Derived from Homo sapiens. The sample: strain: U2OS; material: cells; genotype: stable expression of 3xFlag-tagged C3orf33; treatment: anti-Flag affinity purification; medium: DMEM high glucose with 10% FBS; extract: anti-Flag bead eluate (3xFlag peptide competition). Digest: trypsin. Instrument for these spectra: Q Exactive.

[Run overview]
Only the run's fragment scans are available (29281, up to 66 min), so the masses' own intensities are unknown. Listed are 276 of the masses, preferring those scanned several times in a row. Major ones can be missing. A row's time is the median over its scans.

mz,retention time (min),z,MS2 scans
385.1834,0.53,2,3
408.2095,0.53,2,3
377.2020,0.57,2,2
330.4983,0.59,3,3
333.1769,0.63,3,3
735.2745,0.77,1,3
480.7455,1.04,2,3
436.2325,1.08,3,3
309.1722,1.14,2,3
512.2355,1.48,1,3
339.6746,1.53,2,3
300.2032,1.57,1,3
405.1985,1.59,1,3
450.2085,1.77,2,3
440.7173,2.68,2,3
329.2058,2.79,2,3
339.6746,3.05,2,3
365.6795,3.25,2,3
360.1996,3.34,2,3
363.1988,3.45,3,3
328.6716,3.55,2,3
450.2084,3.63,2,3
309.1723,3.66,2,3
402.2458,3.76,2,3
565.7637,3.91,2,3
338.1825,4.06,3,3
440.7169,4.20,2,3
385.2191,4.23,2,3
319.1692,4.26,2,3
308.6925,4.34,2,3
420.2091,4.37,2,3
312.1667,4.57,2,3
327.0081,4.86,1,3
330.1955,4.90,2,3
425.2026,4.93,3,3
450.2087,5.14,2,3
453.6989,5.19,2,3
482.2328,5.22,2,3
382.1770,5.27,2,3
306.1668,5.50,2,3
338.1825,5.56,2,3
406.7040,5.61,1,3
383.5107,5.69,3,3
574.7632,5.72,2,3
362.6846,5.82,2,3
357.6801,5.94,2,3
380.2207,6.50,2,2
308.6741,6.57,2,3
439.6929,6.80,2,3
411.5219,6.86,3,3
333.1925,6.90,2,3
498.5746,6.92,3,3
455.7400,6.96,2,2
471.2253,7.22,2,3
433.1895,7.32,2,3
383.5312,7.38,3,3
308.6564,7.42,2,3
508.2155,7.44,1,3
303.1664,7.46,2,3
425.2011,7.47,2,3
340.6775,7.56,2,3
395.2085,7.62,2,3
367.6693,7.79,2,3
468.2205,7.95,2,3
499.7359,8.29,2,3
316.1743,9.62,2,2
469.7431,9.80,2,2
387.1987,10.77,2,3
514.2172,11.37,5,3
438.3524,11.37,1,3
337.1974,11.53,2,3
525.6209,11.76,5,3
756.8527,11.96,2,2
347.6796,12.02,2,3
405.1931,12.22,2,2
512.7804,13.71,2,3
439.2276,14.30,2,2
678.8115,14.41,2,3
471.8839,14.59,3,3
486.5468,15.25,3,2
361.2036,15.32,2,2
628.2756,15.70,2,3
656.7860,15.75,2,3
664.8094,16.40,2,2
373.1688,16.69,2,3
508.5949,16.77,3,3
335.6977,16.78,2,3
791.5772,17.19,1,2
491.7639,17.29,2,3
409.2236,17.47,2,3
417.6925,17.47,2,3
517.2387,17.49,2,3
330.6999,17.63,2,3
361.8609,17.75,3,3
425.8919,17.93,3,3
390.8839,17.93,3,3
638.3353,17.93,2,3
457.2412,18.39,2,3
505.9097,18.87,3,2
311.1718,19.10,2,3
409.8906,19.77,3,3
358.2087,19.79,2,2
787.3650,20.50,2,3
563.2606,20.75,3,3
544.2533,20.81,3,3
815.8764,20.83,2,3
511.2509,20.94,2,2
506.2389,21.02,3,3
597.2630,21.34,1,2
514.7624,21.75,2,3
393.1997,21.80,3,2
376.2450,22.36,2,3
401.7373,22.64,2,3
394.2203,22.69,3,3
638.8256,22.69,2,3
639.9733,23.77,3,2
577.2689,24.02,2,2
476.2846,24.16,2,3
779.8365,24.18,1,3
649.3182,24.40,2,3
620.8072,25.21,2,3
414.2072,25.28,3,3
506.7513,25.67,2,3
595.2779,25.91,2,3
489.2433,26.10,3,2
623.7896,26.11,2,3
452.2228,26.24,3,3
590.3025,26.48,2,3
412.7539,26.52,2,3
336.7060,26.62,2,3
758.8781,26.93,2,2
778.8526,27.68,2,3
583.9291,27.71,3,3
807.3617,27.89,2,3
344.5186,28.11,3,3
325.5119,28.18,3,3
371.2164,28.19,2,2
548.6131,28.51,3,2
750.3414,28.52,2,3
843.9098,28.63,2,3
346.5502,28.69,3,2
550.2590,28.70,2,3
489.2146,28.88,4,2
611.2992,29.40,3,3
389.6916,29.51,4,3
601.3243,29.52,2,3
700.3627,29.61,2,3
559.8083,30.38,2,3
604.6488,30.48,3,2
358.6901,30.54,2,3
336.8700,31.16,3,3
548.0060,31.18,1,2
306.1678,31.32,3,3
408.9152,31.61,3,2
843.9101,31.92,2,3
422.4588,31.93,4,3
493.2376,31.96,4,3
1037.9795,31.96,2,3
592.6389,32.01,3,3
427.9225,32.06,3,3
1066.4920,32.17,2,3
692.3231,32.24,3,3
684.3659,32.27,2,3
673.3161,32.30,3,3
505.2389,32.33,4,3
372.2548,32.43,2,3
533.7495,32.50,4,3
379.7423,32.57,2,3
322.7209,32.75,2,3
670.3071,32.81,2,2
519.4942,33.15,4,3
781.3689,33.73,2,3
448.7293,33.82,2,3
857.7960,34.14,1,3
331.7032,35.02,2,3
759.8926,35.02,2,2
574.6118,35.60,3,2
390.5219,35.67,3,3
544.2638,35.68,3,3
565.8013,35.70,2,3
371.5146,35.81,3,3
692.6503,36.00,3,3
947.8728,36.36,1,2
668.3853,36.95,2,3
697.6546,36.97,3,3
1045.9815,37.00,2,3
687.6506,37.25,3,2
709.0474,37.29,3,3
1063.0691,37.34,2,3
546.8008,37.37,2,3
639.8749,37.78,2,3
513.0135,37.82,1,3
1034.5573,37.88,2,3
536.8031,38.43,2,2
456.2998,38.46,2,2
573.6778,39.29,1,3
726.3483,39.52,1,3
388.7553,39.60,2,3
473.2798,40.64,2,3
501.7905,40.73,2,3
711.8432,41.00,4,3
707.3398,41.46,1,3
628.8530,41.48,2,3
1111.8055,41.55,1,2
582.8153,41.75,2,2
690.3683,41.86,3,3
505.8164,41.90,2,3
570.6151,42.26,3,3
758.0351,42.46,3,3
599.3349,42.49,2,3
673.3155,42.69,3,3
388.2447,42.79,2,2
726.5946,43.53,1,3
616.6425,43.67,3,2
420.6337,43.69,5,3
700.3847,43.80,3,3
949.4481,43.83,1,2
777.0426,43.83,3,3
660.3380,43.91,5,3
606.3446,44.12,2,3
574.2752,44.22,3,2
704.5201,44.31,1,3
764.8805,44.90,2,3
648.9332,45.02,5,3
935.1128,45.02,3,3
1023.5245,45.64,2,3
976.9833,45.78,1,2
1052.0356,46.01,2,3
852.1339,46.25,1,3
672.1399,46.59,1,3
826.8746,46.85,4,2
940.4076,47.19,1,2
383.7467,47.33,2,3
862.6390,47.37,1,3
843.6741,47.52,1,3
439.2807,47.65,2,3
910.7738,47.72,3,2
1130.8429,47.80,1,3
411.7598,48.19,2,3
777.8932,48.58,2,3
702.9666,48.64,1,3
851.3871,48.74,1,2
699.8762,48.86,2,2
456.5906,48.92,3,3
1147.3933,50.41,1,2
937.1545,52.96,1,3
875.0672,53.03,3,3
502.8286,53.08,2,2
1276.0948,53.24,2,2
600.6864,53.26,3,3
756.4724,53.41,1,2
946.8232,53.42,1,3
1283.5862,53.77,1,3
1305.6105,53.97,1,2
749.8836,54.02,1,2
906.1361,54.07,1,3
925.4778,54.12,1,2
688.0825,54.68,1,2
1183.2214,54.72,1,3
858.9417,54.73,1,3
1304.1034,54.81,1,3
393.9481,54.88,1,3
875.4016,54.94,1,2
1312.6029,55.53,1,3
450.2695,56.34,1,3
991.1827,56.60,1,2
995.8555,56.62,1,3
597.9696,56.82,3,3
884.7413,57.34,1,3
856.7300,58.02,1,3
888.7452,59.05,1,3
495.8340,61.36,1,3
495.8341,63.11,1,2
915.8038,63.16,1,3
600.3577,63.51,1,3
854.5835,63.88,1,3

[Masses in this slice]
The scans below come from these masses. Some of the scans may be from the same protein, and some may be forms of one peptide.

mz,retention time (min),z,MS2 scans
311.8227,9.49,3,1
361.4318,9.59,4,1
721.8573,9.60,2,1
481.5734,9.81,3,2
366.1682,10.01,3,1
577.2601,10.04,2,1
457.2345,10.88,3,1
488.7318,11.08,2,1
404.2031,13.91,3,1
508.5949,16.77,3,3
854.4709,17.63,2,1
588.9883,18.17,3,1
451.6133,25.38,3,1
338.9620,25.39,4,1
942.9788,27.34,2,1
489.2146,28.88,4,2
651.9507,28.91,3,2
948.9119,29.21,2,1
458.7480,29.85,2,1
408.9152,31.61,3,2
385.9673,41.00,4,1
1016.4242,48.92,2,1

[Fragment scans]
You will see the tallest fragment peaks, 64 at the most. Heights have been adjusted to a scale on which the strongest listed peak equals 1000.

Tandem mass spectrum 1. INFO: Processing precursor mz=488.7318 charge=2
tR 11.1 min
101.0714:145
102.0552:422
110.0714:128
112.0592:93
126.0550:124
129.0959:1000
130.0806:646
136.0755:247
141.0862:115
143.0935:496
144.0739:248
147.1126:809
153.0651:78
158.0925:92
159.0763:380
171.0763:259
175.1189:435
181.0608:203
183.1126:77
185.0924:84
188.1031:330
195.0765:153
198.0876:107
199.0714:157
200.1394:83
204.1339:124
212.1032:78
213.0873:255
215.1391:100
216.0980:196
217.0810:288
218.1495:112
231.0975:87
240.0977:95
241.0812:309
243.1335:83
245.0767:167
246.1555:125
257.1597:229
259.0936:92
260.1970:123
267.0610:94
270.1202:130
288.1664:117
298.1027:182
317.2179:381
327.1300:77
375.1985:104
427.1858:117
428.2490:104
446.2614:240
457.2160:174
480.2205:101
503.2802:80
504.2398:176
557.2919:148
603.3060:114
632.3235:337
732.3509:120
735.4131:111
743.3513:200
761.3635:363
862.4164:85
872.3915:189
Best candidate: NTEE(cam)EGLK, 70%
From: Bcl-2-associated transcription factor 1 (BCLAF1, Q9NYF8), if the peptide is right
Explained peaks:
102.0552,imm. E
147.1126,y_1
188.1031,a_2
198.0876,b_2-H2O
199.0714,b_2-NH3
216.0980,b_2
260.1970,y_2
317.2179,y_3
327.1300,b_3-H2O
428.2490,y_4-H2O
446.2614,y_4
480.2205,precursor-NH3 2+
632.3235,y_5
743.3513,y_6-H2O
761.3635,y_6
862.4164,y_7

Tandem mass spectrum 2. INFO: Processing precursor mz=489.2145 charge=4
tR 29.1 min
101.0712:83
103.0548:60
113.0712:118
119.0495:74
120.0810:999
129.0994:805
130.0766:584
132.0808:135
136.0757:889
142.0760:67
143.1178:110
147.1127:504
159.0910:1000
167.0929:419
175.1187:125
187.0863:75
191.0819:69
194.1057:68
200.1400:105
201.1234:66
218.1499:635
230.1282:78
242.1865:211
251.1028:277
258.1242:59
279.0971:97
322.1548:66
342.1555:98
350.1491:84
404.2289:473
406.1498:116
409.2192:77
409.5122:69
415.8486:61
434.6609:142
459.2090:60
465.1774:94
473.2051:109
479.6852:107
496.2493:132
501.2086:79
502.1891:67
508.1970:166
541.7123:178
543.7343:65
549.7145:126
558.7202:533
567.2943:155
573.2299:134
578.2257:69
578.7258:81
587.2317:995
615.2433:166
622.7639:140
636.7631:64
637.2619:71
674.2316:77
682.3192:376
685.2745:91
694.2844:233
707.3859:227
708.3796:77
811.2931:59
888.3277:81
Best candidate: (cam)-GTFHDDRDDGVDYWAK, 35%; or GTFH(cam)DDRDDGVDYWAK, 25%
The fragments leave the site open.
From: a variant or close relative of Bcl-2-associated transcription factor 1 (BCLAF1, Q9NYF8), if the peptide is right
Explained peaks, taking the likeliest candidate:
120.0810,imm. F
136.0757,imm. Y
147.1127,y_1
159.0910,imm. W
194.1057,y_3-NH3 2+
200.1400,y_2-H2O
201.1234,y_2-NH3
218.1499,y_2
230.1282,int(WA-CO)
251.1028,int(DY-CO)
258.1242,int(WA)
279.0971,int(DY)
322.1548,int(YW-CO)
350.1491,int(YW)
404.2289,y_3
465.1774,int(DYW)
501.2086,b_8 2+
502.1891,int(DDRD)
549.7145,b_9-H2O 2+
558.7202,b_9 2+
567.2943,y_4
578.2257,b_10-H2O 2+
578.7258,b_10-H2O 2+ isotope
587.2317,b_10 2+
636.7631,b_11 2+
637.2619,b_11 2+ isotope
682.3192,y_5
685.2745,b_12-H2O 2+
694.2844,b_12 2+

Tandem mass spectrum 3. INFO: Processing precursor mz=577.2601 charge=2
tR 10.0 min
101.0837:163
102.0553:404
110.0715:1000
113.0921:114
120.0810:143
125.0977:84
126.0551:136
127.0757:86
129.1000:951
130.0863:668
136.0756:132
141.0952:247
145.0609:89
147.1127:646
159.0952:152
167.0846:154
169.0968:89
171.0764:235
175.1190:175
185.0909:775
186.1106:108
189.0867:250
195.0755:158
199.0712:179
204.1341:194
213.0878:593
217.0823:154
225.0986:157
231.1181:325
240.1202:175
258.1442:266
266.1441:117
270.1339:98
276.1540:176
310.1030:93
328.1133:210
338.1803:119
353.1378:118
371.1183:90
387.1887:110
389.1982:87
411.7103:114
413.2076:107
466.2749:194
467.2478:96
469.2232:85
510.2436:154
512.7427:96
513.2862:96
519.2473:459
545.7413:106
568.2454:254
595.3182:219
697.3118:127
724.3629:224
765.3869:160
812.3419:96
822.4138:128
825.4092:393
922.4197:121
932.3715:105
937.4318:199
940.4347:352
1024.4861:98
Best candidate: ESDGFRE(cam)EK, 55%
From: Bcl-2-associated transcription factor 1 (BCLAF1, Q9NYF8), if the peptide is right
Explained peaks:
102.0553,a_1
120.0810,imm. F
130.0863,y_1-NH3
147.1127,y_1
189.0867,a_2
199.0712,b_2-H2O
217.0823,b_2
258.1442,y_2-H2O
276.1540,y_2
371.1183,b_4-H2O
411.7103,y_6 2+
469.2232,y_7 2+
512.7427,y_8 2+
568.2454,precursor-H2O 2+
765.3869,y_5
822.4138,y_6
937.4318,y_7
1024.4861,y_8

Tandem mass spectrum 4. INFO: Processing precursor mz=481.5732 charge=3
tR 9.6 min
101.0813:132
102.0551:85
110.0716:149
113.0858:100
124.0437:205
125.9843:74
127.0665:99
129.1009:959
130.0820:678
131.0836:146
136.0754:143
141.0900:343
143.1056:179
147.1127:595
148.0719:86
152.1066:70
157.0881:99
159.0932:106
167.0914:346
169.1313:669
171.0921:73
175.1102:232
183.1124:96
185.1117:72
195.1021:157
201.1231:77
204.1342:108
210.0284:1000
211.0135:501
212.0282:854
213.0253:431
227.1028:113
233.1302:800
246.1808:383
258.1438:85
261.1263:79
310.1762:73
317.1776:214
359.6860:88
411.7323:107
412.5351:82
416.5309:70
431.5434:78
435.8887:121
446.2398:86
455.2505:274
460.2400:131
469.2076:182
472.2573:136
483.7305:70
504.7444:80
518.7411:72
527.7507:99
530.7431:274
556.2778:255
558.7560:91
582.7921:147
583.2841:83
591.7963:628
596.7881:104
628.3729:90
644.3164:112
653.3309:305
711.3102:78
Best candidate: M(ox)IASDSH(cam)RPEVK, 70%
From: Bcl-2-associated transcription factor 1 (BCLAF1, Q9NYF8), if the peptide is right
Explained peaks:
102.0551,imm. E
110.0716,imm. H
129.1009,y_1-H2O
147.1127,y_1
233.1302,a_2
246.1808,y_2
261.1263,b_2
411.7323,y_6 2+
446.2398,y_7-H2O 2+
455.2505,y_7 2+
460.2400,precursor-CH4SO 3+
556.2778,y_9 2+
582.7921,y_10-H2O 2+
583.2841,y_10-NH3 2+
591.7963,y_10 2+
628.3729,y_5

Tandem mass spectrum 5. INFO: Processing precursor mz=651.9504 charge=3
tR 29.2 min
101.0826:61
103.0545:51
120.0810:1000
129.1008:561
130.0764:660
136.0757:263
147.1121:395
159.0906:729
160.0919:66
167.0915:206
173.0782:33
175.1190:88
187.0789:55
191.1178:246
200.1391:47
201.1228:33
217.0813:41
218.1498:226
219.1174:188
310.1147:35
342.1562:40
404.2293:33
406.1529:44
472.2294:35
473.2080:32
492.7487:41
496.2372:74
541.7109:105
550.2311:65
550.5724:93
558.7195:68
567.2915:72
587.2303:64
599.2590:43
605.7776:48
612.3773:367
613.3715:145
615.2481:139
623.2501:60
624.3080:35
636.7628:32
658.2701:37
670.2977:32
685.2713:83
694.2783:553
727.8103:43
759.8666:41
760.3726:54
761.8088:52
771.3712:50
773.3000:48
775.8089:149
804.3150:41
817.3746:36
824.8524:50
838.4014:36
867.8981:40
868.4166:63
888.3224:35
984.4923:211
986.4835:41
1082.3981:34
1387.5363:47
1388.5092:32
Best candidate: GTFH(cam)DDRDDGVDYWAK, 65%; or (cam)-GTFHDDRDDGVDYWAK, 5%
The fragments leave the site open.
From: a variant or close relative of Bcl-2-associated transcription factor 1 (BCLAF1, Q9NYF8), if the peptide is right
Explained peaks, taking the likeliest candidate:
120.0810,imm. F
129.1008,y_1-H2O
136.0757,imm. Y
147.1121,y_1
159.0906,imm. W
160.0919,imm. W isotope
200.1391,y_2-H2O
201.1228,y_2-NH3
218.1498,y_2
310.1147,int(H(cam)D)
342.1562,int(FH(cam))
404.2293,y_3
558.7195,b_9 2+
567.2915,y_4
587.2303,b_10 2+
599.2590,y_14 3+
615.2481,b_5
636.7628,b_11 2+
670.2977,y_11 2+
685.2713,b_12-H2O 2+
694.2783,b_12 2+
727.8103,y_12 2+
775.8089,b_13 2+
824.8524,y_13 2+
838.4014,y_7
1387.5363,b_12

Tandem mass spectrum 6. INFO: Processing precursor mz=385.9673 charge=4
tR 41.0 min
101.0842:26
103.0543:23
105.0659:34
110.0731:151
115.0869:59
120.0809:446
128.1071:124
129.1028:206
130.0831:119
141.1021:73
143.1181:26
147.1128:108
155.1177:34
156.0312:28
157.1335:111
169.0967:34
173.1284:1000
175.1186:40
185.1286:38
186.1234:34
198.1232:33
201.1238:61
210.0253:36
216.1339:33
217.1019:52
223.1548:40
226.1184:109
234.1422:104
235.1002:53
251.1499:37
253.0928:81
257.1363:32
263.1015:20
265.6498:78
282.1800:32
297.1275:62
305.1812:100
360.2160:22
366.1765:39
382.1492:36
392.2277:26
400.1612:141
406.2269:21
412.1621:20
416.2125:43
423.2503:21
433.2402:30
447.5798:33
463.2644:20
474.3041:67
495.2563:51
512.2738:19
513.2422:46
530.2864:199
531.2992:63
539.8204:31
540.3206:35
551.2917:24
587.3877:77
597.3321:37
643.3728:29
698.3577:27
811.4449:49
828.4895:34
Best candidate: SIFDH(cam)IKLPQASK, 45%; or SIFDHIK(cam)LPQASK, 45%
The fragments leave the site open.
From: Bcl-2-associated transcription factor 1 (BCLAF1, Q9NYF8)
Explained peaks, taking the likeliest candidate:
110.0731,imm. H
120.0809,imm. F
129.1028,y_1-H2O
147.1128,y_1
173.1284,a_2
198.1232,int(PQ-CO)
201.1238,b_2
216.1339,y_2-H2O
226.1184,int(PQ)
234.1422,y_2
257.1363,y_5-NH3 2+
263.1015,int(FD)
265.6498,y_5 2+
305.1812,y_3
360.2160,y_9 3+
416.2125,y_4-NH3
433.2402,y_4
447.5798,y_11 3+
512.2738,y_5-H2O
530.2864,y_5
531.2992,y_9-NH3 2+
539.8204,y_9 2+
540.3206,y_9 2+ isotope
551.2917,int(DH(cam)IK)
597.3321,y_10 2+
643.3728,y_6

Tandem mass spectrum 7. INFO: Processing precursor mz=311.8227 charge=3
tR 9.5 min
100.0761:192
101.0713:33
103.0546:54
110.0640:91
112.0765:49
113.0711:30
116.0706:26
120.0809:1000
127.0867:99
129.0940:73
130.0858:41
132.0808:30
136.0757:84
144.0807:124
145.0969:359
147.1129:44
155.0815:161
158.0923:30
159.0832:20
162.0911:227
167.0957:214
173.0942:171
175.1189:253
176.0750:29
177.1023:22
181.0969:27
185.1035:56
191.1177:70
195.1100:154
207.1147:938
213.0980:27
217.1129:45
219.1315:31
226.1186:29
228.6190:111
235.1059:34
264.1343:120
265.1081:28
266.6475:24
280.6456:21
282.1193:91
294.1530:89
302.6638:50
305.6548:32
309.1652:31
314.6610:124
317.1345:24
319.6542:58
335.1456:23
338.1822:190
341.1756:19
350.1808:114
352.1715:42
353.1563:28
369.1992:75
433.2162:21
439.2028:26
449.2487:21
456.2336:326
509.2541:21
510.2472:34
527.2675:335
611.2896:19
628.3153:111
Best candidate: SFATASH(cam)R, 90%
From: Bcl-2-associated transcription factor 1 (BCLAF1, Q9NYF8)
Explained peaks:
120.0809,imm. F
158.0923,y_1-NH3
175.1189,y_1
185.1035,y_2 2+
207.1147,a_2
228.6190,y_3 2+
235.1059,b_2
264.1343,y_4 2+
282.1193,int(SH(cam))
305.6548,y_5-H2O 2+
314.6610,y_5 2+
335.1456,int(ASH(cam)-H2O)
341.1756,y_6-H2O 2+
350.1808,y_6 2+
352.1715,y_2-NH3
353.1563,int(ASH(cam))
369.1992,y_2
439.2028,y_3-NH3
456.2336,y_3
509.2541,y_4-H2O
527.2675,y_4
611.2896,y_5-NH3
628.3153,y_5

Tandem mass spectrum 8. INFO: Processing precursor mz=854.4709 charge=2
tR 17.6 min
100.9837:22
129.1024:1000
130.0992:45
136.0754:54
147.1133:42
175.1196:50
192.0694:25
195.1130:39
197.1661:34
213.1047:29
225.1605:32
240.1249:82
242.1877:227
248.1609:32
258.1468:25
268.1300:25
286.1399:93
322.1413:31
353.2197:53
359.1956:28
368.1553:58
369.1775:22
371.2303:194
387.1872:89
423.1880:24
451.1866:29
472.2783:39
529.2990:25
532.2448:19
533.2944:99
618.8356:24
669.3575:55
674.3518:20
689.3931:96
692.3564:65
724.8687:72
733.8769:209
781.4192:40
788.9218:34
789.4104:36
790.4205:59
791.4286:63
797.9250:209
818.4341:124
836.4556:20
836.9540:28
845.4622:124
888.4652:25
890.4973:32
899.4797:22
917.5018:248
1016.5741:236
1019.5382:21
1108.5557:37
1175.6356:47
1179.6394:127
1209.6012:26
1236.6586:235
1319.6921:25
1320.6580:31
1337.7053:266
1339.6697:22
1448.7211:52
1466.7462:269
Best candidate: LKETGYVVERPSTTK, 99%
From: Bcl-2-associated transcription factor 1 (BCLAF1, Q9NYF8)
Explained peaks:
129.1024,y_1-H2O
136.0754,imm. Y
147.1133,y_1
225.1605,b_2-NH3
242.1877,b_2
248.1609,y_2
258.1468,int(KE)
268.1300,int(PST-H2O)
286.1399,int(PST)
322.1413,int(TGY)
353.2197,b_3-H2O
359.1956,int(KET)
371.2303,b_3
387.1872,int(PSTT)
472.2783,b_4
529.2990,b_5
533.2944,y_5
618.8356,y_11 2+
669.3575,y_12 2+
674.3518,b_6-H2O
689.3931,y_6
692.3564,b_6
724.8687,y_13-H2O 2+
733.8769,y_13 2+
781.4192,b_14 2+
788.9218,y_14-H2O 2+
789.4104,y_14-NH3 2+
791.4286,b_7
797.9250,y_14 2+
818.4341,y_7
845.4622,precursor-H2O 2+
890.4973,b_8
917.5018,y_8
1016.5741,y_9
1019.5382,b_9
1175.6356,b_10
1179.6394,y_10
1236.6586,y_11
1319.6921,y_12-H2O
1337.7053,y_12
1448.7211,y_13-H2O
1466.7462,y_13

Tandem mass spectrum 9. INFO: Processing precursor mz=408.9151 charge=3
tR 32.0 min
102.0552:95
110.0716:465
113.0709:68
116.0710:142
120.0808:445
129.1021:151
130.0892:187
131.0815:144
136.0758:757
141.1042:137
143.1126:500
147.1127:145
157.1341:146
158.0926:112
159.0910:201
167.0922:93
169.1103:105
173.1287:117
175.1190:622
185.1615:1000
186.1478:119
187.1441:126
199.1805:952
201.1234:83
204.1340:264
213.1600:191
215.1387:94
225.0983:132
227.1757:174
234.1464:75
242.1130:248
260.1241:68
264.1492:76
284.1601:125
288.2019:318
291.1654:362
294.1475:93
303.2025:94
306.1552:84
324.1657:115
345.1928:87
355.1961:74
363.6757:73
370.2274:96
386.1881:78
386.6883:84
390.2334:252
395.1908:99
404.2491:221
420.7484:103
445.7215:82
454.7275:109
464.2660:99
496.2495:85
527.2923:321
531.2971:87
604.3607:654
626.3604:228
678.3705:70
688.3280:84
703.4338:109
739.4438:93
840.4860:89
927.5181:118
Best candidate: unassigned

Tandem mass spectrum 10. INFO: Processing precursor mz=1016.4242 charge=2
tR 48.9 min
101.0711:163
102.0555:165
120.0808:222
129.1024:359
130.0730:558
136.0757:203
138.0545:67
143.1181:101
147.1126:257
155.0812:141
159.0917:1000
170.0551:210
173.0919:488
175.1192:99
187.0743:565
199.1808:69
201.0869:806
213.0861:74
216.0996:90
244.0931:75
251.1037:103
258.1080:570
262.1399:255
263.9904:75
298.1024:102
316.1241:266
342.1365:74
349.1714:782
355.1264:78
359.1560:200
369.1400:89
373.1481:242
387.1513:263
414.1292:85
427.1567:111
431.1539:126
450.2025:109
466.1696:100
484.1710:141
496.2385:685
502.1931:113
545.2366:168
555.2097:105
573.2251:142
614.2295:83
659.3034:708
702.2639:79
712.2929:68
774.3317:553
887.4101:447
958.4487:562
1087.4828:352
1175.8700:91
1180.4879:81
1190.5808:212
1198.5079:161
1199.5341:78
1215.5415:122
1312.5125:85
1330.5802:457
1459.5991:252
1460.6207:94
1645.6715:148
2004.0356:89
Best candidate: AEGEWEDQEALDYFSDK, 99%
From: Bcl-2-associated transcription factor 1 (BCLAF1, Q9NYF8)
Explained peaks:
101.0711,imm. Q
102.0555,imm. E
120.0808,imm. F
129.1024,y_1-H2O
136.0757,imm. Y
147.1126,y_1
159.0917,imm. W
173.0919,a_2
201.0869,b_2
216.0996,int(DQ-CO)
244.0931,int(DQ)
258.1080,b_3
262.1399,y_2
349.1714,y_3
359.1560,a_4
369.1400,b_4-H2O
373.1481,int(GEW)
387.1513,b_4
431.1539,int(WED)
496.2385,y_4
502.1931,int(EGEW)
545.2366,a_5
555.2097,b_5-H2O
573.2251,b_5
659.3034,y_5
702.2639,b_6
774.3317,y_6
887.4101,y_7
958.4487,y_8
1087.4828,y_9
1198.5079,y_10-NH3
1215.5415,y_10
1330.5802,y_11
1459.5991,y_12
1645.6715,y_13

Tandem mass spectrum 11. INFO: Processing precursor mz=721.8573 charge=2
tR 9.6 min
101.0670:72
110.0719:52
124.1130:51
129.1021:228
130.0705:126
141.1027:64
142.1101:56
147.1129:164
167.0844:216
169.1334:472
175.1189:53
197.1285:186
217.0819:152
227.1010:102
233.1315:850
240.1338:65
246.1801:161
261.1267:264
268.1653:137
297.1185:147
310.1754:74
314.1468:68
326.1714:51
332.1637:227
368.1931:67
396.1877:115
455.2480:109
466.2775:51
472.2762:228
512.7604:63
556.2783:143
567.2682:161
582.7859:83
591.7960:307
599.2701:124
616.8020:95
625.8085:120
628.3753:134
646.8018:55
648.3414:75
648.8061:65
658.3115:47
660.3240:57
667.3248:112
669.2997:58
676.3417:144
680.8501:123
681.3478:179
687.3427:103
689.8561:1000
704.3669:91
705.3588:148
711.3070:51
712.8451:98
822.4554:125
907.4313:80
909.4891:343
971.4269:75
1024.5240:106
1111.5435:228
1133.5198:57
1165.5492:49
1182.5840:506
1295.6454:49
Best candidate: M(ox)IASDSH(cam)RPEVK, 90%
From: Bcl-2-associated transcription factor 1 (BCLAF1, Q9NYF8)
Explained peaks:
110.0719,imm. H
129.1021,y_1-H2O
147.1129,y_1
197.1285,b_2-CH4SO
227.1010,int(PE)
233.1315,a_2
246.1801,y_2
261.1267,b_2
268.1653,b_3-CH4SO
326.1714,int(PEV)
332.1637,b_3
455.2480,y_7 2+
472.2762,y_4
512.7604,y_8 2+
556.2783,y_9 2+
582.7859,y_10-H2O 2+
591.7960,y_10 2+
599.2701,b_10 2+
628.3753,y_5
648.3414,y_11 2+
648.8061,b_11 2+
689.8561,precursor-CH4SO 2+
712.8451,precursor-H2O 2+
822.4554,y_6
907.4313,b_8-CH4SO
909.4891,y_7
971.4269,b_8
1024.5240,y_8
1111.5435,y_9
1165.5492,y_10-NH3
1182.5840,y_10

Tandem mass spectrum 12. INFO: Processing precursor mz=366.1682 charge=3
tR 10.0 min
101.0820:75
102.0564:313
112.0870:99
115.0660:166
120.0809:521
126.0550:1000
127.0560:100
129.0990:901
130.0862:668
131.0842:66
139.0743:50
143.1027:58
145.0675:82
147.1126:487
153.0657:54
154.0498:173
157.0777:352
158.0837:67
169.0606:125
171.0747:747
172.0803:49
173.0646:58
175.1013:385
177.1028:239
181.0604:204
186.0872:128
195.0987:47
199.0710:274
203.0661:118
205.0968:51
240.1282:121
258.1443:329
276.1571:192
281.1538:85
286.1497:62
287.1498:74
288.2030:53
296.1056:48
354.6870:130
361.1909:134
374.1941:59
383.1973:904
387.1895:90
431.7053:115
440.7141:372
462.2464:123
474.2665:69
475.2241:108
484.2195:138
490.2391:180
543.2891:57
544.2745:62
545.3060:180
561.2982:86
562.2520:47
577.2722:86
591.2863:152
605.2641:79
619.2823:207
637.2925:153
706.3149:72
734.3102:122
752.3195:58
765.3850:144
Best candidate: ESDGFREEK, 99%
From: Bcl-2-associated transcription factor 1 (BCLAF1, Q9NYF8)
Explained peaks:
102.0564,a_1
112.0870,imm. R-NH3
120.0809,imm. F
130.0862,y_1-NH3
147.1126,y_1
177.1028,int(GF-CO)
199.0710,b_2-H2O
203.0661,int(SD)
205.0968,int(GF)
258.1443,y_2-H2O
276.1571,y_2
281.1538,y_4 2+
286.1497,int(RE)
354.6870,y_5 2+
374.1941,y_6-H2O 2+
383.1973,y_6 2+
387.1895,y_3-H2O
431.7053,y_7-H2O 2+
440.7141,y_7 2+
475.2241,y_8-H2O 2+
484.2195,y_8 2+
490.2391,int(GFRE)
543.2891,y_4-H2O
544.2745,y_4-NH3
561.2982,y_4
765.3850,y_6

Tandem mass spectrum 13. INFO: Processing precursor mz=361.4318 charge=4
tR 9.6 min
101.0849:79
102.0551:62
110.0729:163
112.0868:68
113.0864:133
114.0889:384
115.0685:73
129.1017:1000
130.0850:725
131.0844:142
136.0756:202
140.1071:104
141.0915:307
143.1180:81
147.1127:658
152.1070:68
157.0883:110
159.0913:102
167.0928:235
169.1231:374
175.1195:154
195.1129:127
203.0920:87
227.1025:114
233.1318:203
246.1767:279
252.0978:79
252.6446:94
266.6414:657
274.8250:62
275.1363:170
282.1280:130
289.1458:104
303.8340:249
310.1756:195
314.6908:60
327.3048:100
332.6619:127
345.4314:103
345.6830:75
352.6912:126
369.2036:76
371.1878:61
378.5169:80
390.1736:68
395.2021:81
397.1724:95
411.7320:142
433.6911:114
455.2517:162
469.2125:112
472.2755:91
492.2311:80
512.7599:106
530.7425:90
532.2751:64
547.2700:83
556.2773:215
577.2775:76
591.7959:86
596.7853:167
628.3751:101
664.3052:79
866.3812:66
Same neutral mass as scan 11, at another charge and at about the same time. Recurring here: scan 11's y_1, y_4, y_5, y_7 2+, y_8 2+, y_9 2+ and y_10 2+.
Best candidate: M(ox)IASDSH(cam)RPEVK, 90%
From: Bcl-2-associated transcription factor 1 (BCLAF1, Q9NYF8)
Explained peaks:
102.0551,imm. E
110.0729,imm. H
112.0868,imm. R-NH3
129.1017,y_1-H2O
130.0850,y_1-NH3
147.1127,y_1
233.1318,a_2
274.8250,y_6 3+
303.8340,y_7 3+
314.6908,y_5 2+
345.4314,precursor-CH4SO 4+
345.6830,precursor-CH4SO 4+ isotope
371.1878,y_9 3+
411.7320,y_6 2+
455.2517,y_7 2+
472.2755,y_4
512.7599,y_8 2+
547.2700,y_9-H2O 2+
556.2773,y_9 2+
591.7959,y_10 2+
628.3751,y_5

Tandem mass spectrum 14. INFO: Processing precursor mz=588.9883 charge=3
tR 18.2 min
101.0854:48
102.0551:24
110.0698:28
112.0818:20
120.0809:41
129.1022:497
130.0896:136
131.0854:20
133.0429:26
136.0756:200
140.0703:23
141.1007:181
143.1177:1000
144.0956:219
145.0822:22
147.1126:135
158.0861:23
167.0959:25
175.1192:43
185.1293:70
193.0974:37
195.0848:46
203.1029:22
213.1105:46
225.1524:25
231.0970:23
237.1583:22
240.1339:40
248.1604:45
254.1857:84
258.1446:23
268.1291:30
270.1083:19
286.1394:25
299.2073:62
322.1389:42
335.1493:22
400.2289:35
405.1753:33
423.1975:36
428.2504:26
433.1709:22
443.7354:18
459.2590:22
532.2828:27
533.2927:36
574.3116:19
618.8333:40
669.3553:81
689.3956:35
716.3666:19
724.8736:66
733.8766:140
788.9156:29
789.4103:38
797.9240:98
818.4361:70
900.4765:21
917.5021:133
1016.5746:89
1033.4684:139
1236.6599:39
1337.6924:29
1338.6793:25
Against scan 8, the neutral mass is about 57.02 Da heavier. Recurring here: that scan's y_7, y_8, y_9, y_11, y_11 2+, y_12 2+, y_13 2+ and y_14 2+. Shifted by that mass: scan 8's b_2 to 299.2073, b_3 to 428.2504.
Best candidate: (cam)-LKETGYVVERPSTTK, 85%
From: Bcl-2-associated transcription factor 1 (BCLAF1, Q9NYF8)
Explained peaks:
102.0551,imm. E
129.1022,y_1-H2O
136.0756,imm. Y
141.1007,b_2-H2O 2+
143.1177,a_1
147.1126,y_1
203.1029,int(TT)
231.0970,int(ET)
248.1604,y_2
258.1446,y_5-H2O 2+
268.1291,int(PST-H2O)
286.1394,int(PST)
299.2073,b_2
322.1389,int(TGY)
428.2504,b_3
459.2590,y_8 2+
532.2828,y_14 3+
533.2927,y_5
618.8333,y_11 2+
669.3553,y_12 2+
689.3956,y_6
724.8736,y_13-H2O 2+
733.8766,y_13 2+
788.9156,y_14-H2O 2+
789.4103,y_14-NH3 2+
797.9240,y_14 2+
818.4361,y_7
900.4765,y_8-NH3
917.5021,y_8
1016.5746,y_9
1236.6599,y_11

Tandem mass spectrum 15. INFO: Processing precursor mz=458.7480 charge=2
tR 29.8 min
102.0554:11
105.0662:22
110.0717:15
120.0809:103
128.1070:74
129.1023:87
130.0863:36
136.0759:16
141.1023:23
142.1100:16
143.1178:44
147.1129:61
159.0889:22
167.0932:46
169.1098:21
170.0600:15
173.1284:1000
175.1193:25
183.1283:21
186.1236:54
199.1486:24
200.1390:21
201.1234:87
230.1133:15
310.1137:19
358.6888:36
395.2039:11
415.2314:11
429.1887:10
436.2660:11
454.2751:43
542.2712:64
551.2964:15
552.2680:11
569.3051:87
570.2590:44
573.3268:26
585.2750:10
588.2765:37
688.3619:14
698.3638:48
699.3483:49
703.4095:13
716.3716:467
Best candidate: SIFDH(cam)IK, 75%
From: Bcl-2-associated transcription factor 1 (BCLAF1, Q9NYF8), if the peptide is right
Explained peaks:
110.0717,imm. H
120.0809,imm. F
129.1023,y_1-H2O
130.0863,y_1-NH3
147.1129,y_1
173.1284,a_2
201.1234,b_2
310.1137,int(DH(cam))
358.6888,y_5 2+
415.2314,y_6 2+
436.2660,y_3-H2O
454.2751,y_3
551.2964,y_4-H2O
569.3051,y_4
698.3638,y_5-H2O
699.3483,y_5-NH3
716.3716,y_5

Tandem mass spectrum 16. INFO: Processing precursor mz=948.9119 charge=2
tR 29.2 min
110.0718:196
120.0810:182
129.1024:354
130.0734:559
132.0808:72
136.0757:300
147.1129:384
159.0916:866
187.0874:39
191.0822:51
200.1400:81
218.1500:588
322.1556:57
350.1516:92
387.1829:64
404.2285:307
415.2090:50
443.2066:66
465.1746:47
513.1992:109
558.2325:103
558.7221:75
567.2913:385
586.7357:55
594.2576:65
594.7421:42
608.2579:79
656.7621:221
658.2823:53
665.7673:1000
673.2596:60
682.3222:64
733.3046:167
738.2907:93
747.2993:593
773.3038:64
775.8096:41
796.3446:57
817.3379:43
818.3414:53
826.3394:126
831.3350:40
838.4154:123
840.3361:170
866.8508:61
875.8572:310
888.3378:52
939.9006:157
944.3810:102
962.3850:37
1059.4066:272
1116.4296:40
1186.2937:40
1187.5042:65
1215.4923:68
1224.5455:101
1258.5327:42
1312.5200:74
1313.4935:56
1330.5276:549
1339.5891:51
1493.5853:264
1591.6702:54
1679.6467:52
Best candidate: GTFHDDRDDGVDYWAK, 99%
From: a variant or close relative of Bcl-2-associated transcription factor 1 (BCLAF1, Q9NYF8)
Explained peaks:
110.0718,imm. H
120.0810,imm. F
129.1024,y_1-H2O
136.0757,imm. Y
147.1129,y_1
159.0916,imm. W
200.1400,y_2-H2O
218.1500,y_2
322.1556,int(YW-CO)
350.1516,int(YW)
404.2285,y_3
415.2090,a_4
443.2066,b_4
465.1746,int(DYW)
558.2325,b_5
558.7221,b_10 2+
567.2913,y_4
608.2579,b_11 2+
656.7621,b_12-H2O 2+
665.7673,b_12 2+
673.2596,b_6
682.3222,y_5
738.2907,b_13-H2O 2+
747.2993,b_13 2+
796.3446,y_13 2+
831.3350,b_14-H2O 2+
838.4154,y_7
840.3361,b_14 2+
866.8508,b_15-H2O 2+
875.8572,b_15 2+
939.9006,precursor-H2O 2+
944.3810,b_8
1059.4066,b_9
1116.4296,b_10
1187.5042,a_11
1215.4923,b_11
1224.5455,y_10
1312.5200,b_12-H2O
1313.4935,b_12-NH3
1330.5276,b_12
1339.5891,y_11
1493.5853,b_13
1591.6702,y_13
1679.6467,b_14

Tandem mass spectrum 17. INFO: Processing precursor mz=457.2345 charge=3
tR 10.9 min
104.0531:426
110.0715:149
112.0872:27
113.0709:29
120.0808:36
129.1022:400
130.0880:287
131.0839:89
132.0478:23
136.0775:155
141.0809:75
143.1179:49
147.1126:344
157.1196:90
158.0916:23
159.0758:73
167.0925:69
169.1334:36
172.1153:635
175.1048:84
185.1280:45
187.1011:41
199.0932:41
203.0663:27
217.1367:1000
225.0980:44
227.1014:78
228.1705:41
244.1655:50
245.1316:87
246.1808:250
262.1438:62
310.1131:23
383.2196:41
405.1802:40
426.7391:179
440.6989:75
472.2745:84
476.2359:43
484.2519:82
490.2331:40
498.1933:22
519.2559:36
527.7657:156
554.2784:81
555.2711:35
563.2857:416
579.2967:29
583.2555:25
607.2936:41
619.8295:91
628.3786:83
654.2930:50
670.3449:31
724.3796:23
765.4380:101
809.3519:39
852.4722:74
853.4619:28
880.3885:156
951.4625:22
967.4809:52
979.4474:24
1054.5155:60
Compared with scan 13, the neutral mass is about 73.02 Da lighter. Shared peaks include scan 13's y_1, y_4 and y_5.
Best candidate: MIASDSHRPEVK, 99%
From: Bcl-2-associated transcription factor 1 (BCLAF1, Q9NYF8)
Explained peaks:
104.0531,imm. M
110.0715,imm. H
112.0872,imm. R-NH3
129.1022,y_1-H2O
130.0880,y_1-NH3
147.1126,y_1
159.0758,int(AS)
185.1280,int(IA)
203.0663,int(SD)
217.1367,a_2
225.0980,int(SH)
227.1014,int(PE)
228.1705,y_2-H2O
245.1316,b_2
246.1808,y_2
383.2196,y_6 2+
426.7391,y_7 2+
472.2745,y_4
484.2519,y_8 2+
519.2559,y_9-NH3 2+
527.7657,y_9 2+
554.2784,y_10-H2O 2+
563.2857,y_10 2+
619.8295,y_11 2+
628.3786,y_5
765.4380,y_6
852.4722,y_7
967.4809,y_8
1054.5155,y_9

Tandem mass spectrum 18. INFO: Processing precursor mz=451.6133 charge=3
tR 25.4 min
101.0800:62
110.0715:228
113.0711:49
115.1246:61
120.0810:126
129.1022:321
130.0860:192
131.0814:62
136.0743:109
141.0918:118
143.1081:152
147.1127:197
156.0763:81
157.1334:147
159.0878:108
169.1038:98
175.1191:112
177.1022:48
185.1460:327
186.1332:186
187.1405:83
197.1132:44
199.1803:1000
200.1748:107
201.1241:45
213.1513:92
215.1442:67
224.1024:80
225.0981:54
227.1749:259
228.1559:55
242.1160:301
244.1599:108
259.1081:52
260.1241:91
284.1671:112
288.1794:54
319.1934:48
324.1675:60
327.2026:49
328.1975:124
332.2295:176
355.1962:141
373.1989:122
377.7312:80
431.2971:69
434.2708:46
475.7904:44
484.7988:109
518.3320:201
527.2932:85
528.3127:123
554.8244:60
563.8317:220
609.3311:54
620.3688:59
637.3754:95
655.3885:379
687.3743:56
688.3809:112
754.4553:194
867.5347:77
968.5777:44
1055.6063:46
Best candidate: LLASTLVHSVK(cam)K, 90%
From: Bcl-2-associated transcription factor 1 (BCLAF1, Q9NYF8)
Explained peaks:
110.0715,imm. H
129.1022,y_1-H2O
130.0860,y_1-NH3
147.1127,y_1
199.1803,a_2
225.0981,int(HS)
227.1749,b_2
260.1241,int(AST)
319.1934,y_5-H2O 2+
324.1675,int(VHS)
328.1975,y_5 2+
332.2295,y_2
377.7312,y_6 2+
431.2971,y_3
434.2708,y_7 2+
475.7904,y_8-H2O 2+
484.7988,y_8 2+
518.3320,y_4
528.3127,y_9 2+
554.8244,y_10-H2O 2+
563.8317,y_10 2+
620.3688,y_11 2+
637.3754,y_5-H2O
655.3885,y_5
754.4553,y_6
867.5347,y_7
968.5777,y_8
1055.6063,y_9

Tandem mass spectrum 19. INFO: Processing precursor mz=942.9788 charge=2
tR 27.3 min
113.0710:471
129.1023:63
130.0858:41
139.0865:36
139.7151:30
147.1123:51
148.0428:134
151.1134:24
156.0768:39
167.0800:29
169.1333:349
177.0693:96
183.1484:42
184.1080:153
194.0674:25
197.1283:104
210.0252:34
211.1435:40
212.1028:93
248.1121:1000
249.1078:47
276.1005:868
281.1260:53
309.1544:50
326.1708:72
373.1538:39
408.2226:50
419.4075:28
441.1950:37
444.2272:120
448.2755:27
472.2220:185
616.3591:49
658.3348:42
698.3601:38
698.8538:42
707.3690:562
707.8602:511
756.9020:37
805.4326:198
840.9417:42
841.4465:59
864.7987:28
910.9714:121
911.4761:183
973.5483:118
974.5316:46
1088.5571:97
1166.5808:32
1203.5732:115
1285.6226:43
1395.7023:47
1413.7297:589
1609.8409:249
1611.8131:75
Best candidate: (cam)-M(ox)APVPLDDSNRPASLTK, 90%
From: Bcl-2-associated transcription factor 1 (BCLAF1, Q9NYF8)
Explained peaks:
129.1023,y_1-H2O
130.0858,y_1-NH3
147.1123,y_1
169.1333,int(PV-CO)
177.0693,a_1
183.1484,int(PL-CO)
197.1283,int(PV)
211.1435,int(PL)
212.1028,b_2-CH4SO
276.1005,b_2
309.1544,b_3-CH4SO
326.1708,int(PLD)
373.1538,b_3
408.2226,b_4-CH4SO
441.1950,int(PLDD)
444.2272,a_4
448.2755,y_4
472.2220,b_4
616.3591,y_6
698.3601,y_13-H2O 2+
698.8538,y_13-NH3 2+
707.3690,y_13 2+
756.9020,y_14 2+
805.4326,y_15 2+
840.9417,y_16 2+
841.4465,y_16 2+ isotope
910.9714,precursor-CH4SO 2+
911.4761,precursor-CH4SO 2+ isotope
973.5483,y_9
1088.5571,y_10
1395.7023,y_13-H2O
1413.7297,y_13
1609.8409,y_15

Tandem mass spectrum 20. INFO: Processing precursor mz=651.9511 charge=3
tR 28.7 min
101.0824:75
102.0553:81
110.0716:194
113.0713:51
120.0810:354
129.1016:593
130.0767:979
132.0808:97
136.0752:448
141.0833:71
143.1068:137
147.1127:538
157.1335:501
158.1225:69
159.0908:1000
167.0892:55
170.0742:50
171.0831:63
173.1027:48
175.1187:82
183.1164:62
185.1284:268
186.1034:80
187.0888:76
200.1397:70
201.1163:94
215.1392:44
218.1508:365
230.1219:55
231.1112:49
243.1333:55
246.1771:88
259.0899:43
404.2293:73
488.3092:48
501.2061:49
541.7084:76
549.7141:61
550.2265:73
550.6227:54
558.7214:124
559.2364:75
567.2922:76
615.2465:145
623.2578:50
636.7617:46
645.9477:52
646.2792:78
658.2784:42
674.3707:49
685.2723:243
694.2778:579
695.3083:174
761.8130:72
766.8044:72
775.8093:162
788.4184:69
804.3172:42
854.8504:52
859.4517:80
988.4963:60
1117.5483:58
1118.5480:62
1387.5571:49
Best candidate: GTFH(cam)DDRDDGVDYWAK, 35%; or (cam)-GTFHDDRDDGVDYWAK, 35%
The fragments leave the site open.
From: a variant or close relative of Bcl-2-associated transcription factor 1 (BCLAF1, Q9NYF8), if the peptide is right
Explained peaks, taking the likeliest candidate:
110.0716,imm. H
120.0810,imm. F
129.1016,y_1-H2O
136.0752,imm. Y
147.1127,y_1
159.0908,imm. W
200.1397,y_2-H2O
218.1508,y_2
404.2293,y_3
501.2061,b_8 2+
549.7141,b_9-H2O 2+
558.7214,b_9 2+
567.2922,y_4
615.2465,b_5
636.7617,b_11 2+
645.9477,precursor-H2O 3+
646.2792,precursor-NH3 3+
685.2723,b_12-H2O 2+
694.2778,b_12 2+
766.8044,b_13-H2O 2+
775.8093,b_13 2+
1387.5571,b_12

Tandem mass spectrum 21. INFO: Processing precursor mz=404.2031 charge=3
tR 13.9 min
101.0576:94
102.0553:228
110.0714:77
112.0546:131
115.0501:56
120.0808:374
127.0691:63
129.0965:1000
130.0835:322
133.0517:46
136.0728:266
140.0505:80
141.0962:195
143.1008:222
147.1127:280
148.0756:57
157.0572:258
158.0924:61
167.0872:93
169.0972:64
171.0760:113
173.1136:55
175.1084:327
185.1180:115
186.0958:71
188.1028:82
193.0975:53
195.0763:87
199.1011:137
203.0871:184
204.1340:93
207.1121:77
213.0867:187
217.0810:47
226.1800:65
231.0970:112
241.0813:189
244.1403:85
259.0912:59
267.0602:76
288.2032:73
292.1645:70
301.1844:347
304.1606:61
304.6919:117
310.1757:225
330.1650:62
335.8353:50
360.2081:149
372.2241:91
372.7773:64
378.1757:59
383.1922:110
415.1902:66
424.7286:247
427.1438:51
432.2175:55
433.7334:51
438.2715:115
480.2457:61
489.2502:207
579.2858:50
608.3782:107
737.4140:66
Best candidate: NTEEEGLKYK, 99%
From: Bcl-2-associated transcription factor 1 (BCLAF1, Q9NYF8)
Explained peaks:
102.0553,imm. E
136.0728,imm. Y
147.1127,y_1
188.1028,a_2
292.1645,y_2-H2O
304.6919,y_5 2+
310.1757,y_2
360.2081,y_6-H2O 2+
424.7286,y_7-H2O 2+
433.7334,y_7 2+
438.2715,y_3
489.2502,y_8-H2O 2+
608.3782,y_5
737.4140,y_6

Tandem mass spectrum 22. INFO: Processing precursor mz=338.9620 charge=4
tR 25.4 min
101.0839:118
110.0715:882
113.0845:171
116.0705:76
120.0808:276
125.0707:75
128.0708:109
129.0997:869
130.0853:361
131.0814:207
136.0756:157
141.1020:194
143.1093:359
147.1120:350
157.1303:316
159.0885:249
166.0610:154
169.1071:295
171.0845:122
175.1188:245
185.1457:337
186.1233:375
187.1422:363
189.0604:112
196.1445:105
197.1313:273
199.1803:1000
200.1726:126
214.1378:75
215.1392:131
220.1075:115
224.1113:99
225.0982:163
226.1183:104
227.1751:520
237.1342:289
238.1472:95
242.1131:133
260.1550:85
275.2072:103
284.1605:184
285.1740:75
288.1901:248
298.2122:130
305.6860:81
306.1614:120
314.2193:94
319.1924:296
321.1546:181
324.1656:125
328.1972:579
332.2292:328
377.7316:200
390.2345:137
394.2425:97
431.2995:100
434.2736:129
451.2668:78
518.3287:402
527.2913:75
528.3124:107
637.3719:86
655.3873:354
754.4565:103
The same neutral mass as scan 18, at another charge and at about the same time. Shared peaks include scan 18's y_3, y_4, y_5, y_5 2+, y_6, y_6 2+, y_7 2+ and y_9 2+.
Best candidate: LLASTLVHSVK(cam)K, 75%
From: Bcl-2-associated transcription factor 1 (BCLAF1, Q9NYF8), if the peptide is right
Explained peaks:
110.0715,imm. H
130.0853,y_1-NH3
147.1120,y_1
187.1422,int(TL-CO)
199.1803,a_2
215.1392,int(TL)
225.0982,int(HS)
227.1751,b_2
237.1342,int(VH)
298.2122,b_3
314.2193,y_2-H2O
319.1924,y_5-H2O 2+
324.1656,int(VHS)
328.1972,y_5 2+
332.2292,y_2
377.7316,y_6 2+
431.2995,y_3
434.2736,y_7 2+
451.2668,int(TLVH)
518.3287,y_4
528.3124,y_9 2+
637.3719,y_5-H2O
655.3873,y_5
754.4565,y_6

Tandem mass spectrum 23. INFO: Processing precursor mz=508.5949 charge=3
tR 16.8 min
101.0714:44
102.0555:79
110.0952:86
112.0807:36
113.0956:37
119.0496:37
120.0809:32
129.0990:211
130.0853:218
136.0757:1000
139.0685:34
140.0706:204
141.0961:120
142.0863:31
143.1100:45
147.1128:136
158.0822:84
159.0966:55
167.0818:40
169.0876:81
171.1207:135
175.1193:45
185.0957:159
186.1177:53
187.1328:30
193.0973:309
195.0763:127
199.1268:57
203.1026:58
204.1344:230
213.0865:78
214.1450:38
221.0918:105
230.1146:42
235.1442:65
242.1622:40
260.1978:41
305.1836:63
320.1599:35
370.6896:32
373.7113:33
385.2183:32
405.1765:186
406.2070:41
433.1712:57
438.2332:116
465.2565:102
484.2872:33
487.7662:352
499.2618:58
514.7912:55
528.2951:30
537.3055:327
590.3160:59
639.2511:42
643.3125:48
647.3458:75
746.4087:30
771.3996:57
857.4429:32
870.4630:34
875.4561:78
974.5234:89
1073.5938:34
Best candidate: unidentified

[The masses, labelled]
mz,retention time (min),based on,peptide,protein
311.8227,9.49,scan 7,SFATASH(cam)R,BCLAF1
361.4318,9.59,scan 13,M(ox)IASDSH(cam)RPEVK,BCLAF1
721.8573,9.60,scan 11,M(ox)IASDSH(cam)RPEVK,BCLAF1
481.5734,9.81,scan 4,M(ox)IASDSH(cam)RPEVK (uncertain),"BCLAF1, if the peptide is right"
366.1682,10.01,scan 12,ESDGFREEK,BCLAF1
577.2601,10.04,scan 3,ESDGFRE(cam)EK (uncertain),"BCLAF1, if the peptide is right"
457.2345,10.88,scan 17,MIASDSHRPEVK,BCLAF1
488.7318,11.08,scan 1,NTEE(cam)EGLK (uncertain),"BCLAF1, if the peptide is right"
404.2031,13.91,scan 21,NTEEEGLKYK,BCLAF1
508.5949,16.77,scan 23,not assigned,-
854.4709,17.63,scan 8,LKETGYVVERPSTTK,BCLAF1
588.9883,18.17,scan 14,(cam)-LKETGYVVERPSTTK,BCLAF1
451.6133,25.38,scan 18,LLASTLVHSVK(cam)K,BCLAF1
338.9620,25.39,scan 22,LLASTLVHSVK(cam)K (uncertain),"BCLAF1, if the peptide is right"
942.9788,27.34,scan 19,(cam)-M(ox)APVPLDDSNRPASLTK,BCLAF1
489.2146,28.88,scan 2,(cam)-GTFHDDRDDGVDYWAK (only a guess),"a variant or close relative of BCLAF1, if the peptide is right"
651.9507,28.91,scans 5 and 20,GTFH(cam)DDRDDGVDYWAK (uncertain),"a variant or close relative of BCLAF1, if the peptide is right"
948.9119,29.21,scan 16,GTFHDDRDDGVDYWAK,a variant or close relative of BCLAF1
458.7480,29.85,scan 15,SIFDH(cam)IK (uncertain),"BCLAF1, if the peptide is right"
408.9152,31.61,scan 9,not assigned,-
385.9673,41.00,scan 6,SIFDH(cam)IKLPQASK (site uncertain),BCLAF1
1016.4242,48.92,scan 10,AEGEWEDQEALDYFSDK,BCLAF1

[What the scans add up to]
- Scans 6, 7, 8, 10, 11, 12, 13, 14, 16, 17, 18, 19 and 21: 10 peptides of Bcl-2-associated transcription factor 1 (BCLAF1, Q9NYF8) or of its close relatives. Scans 1, 2, 3, 4, 5, 15, 20 and 22 may belong here too.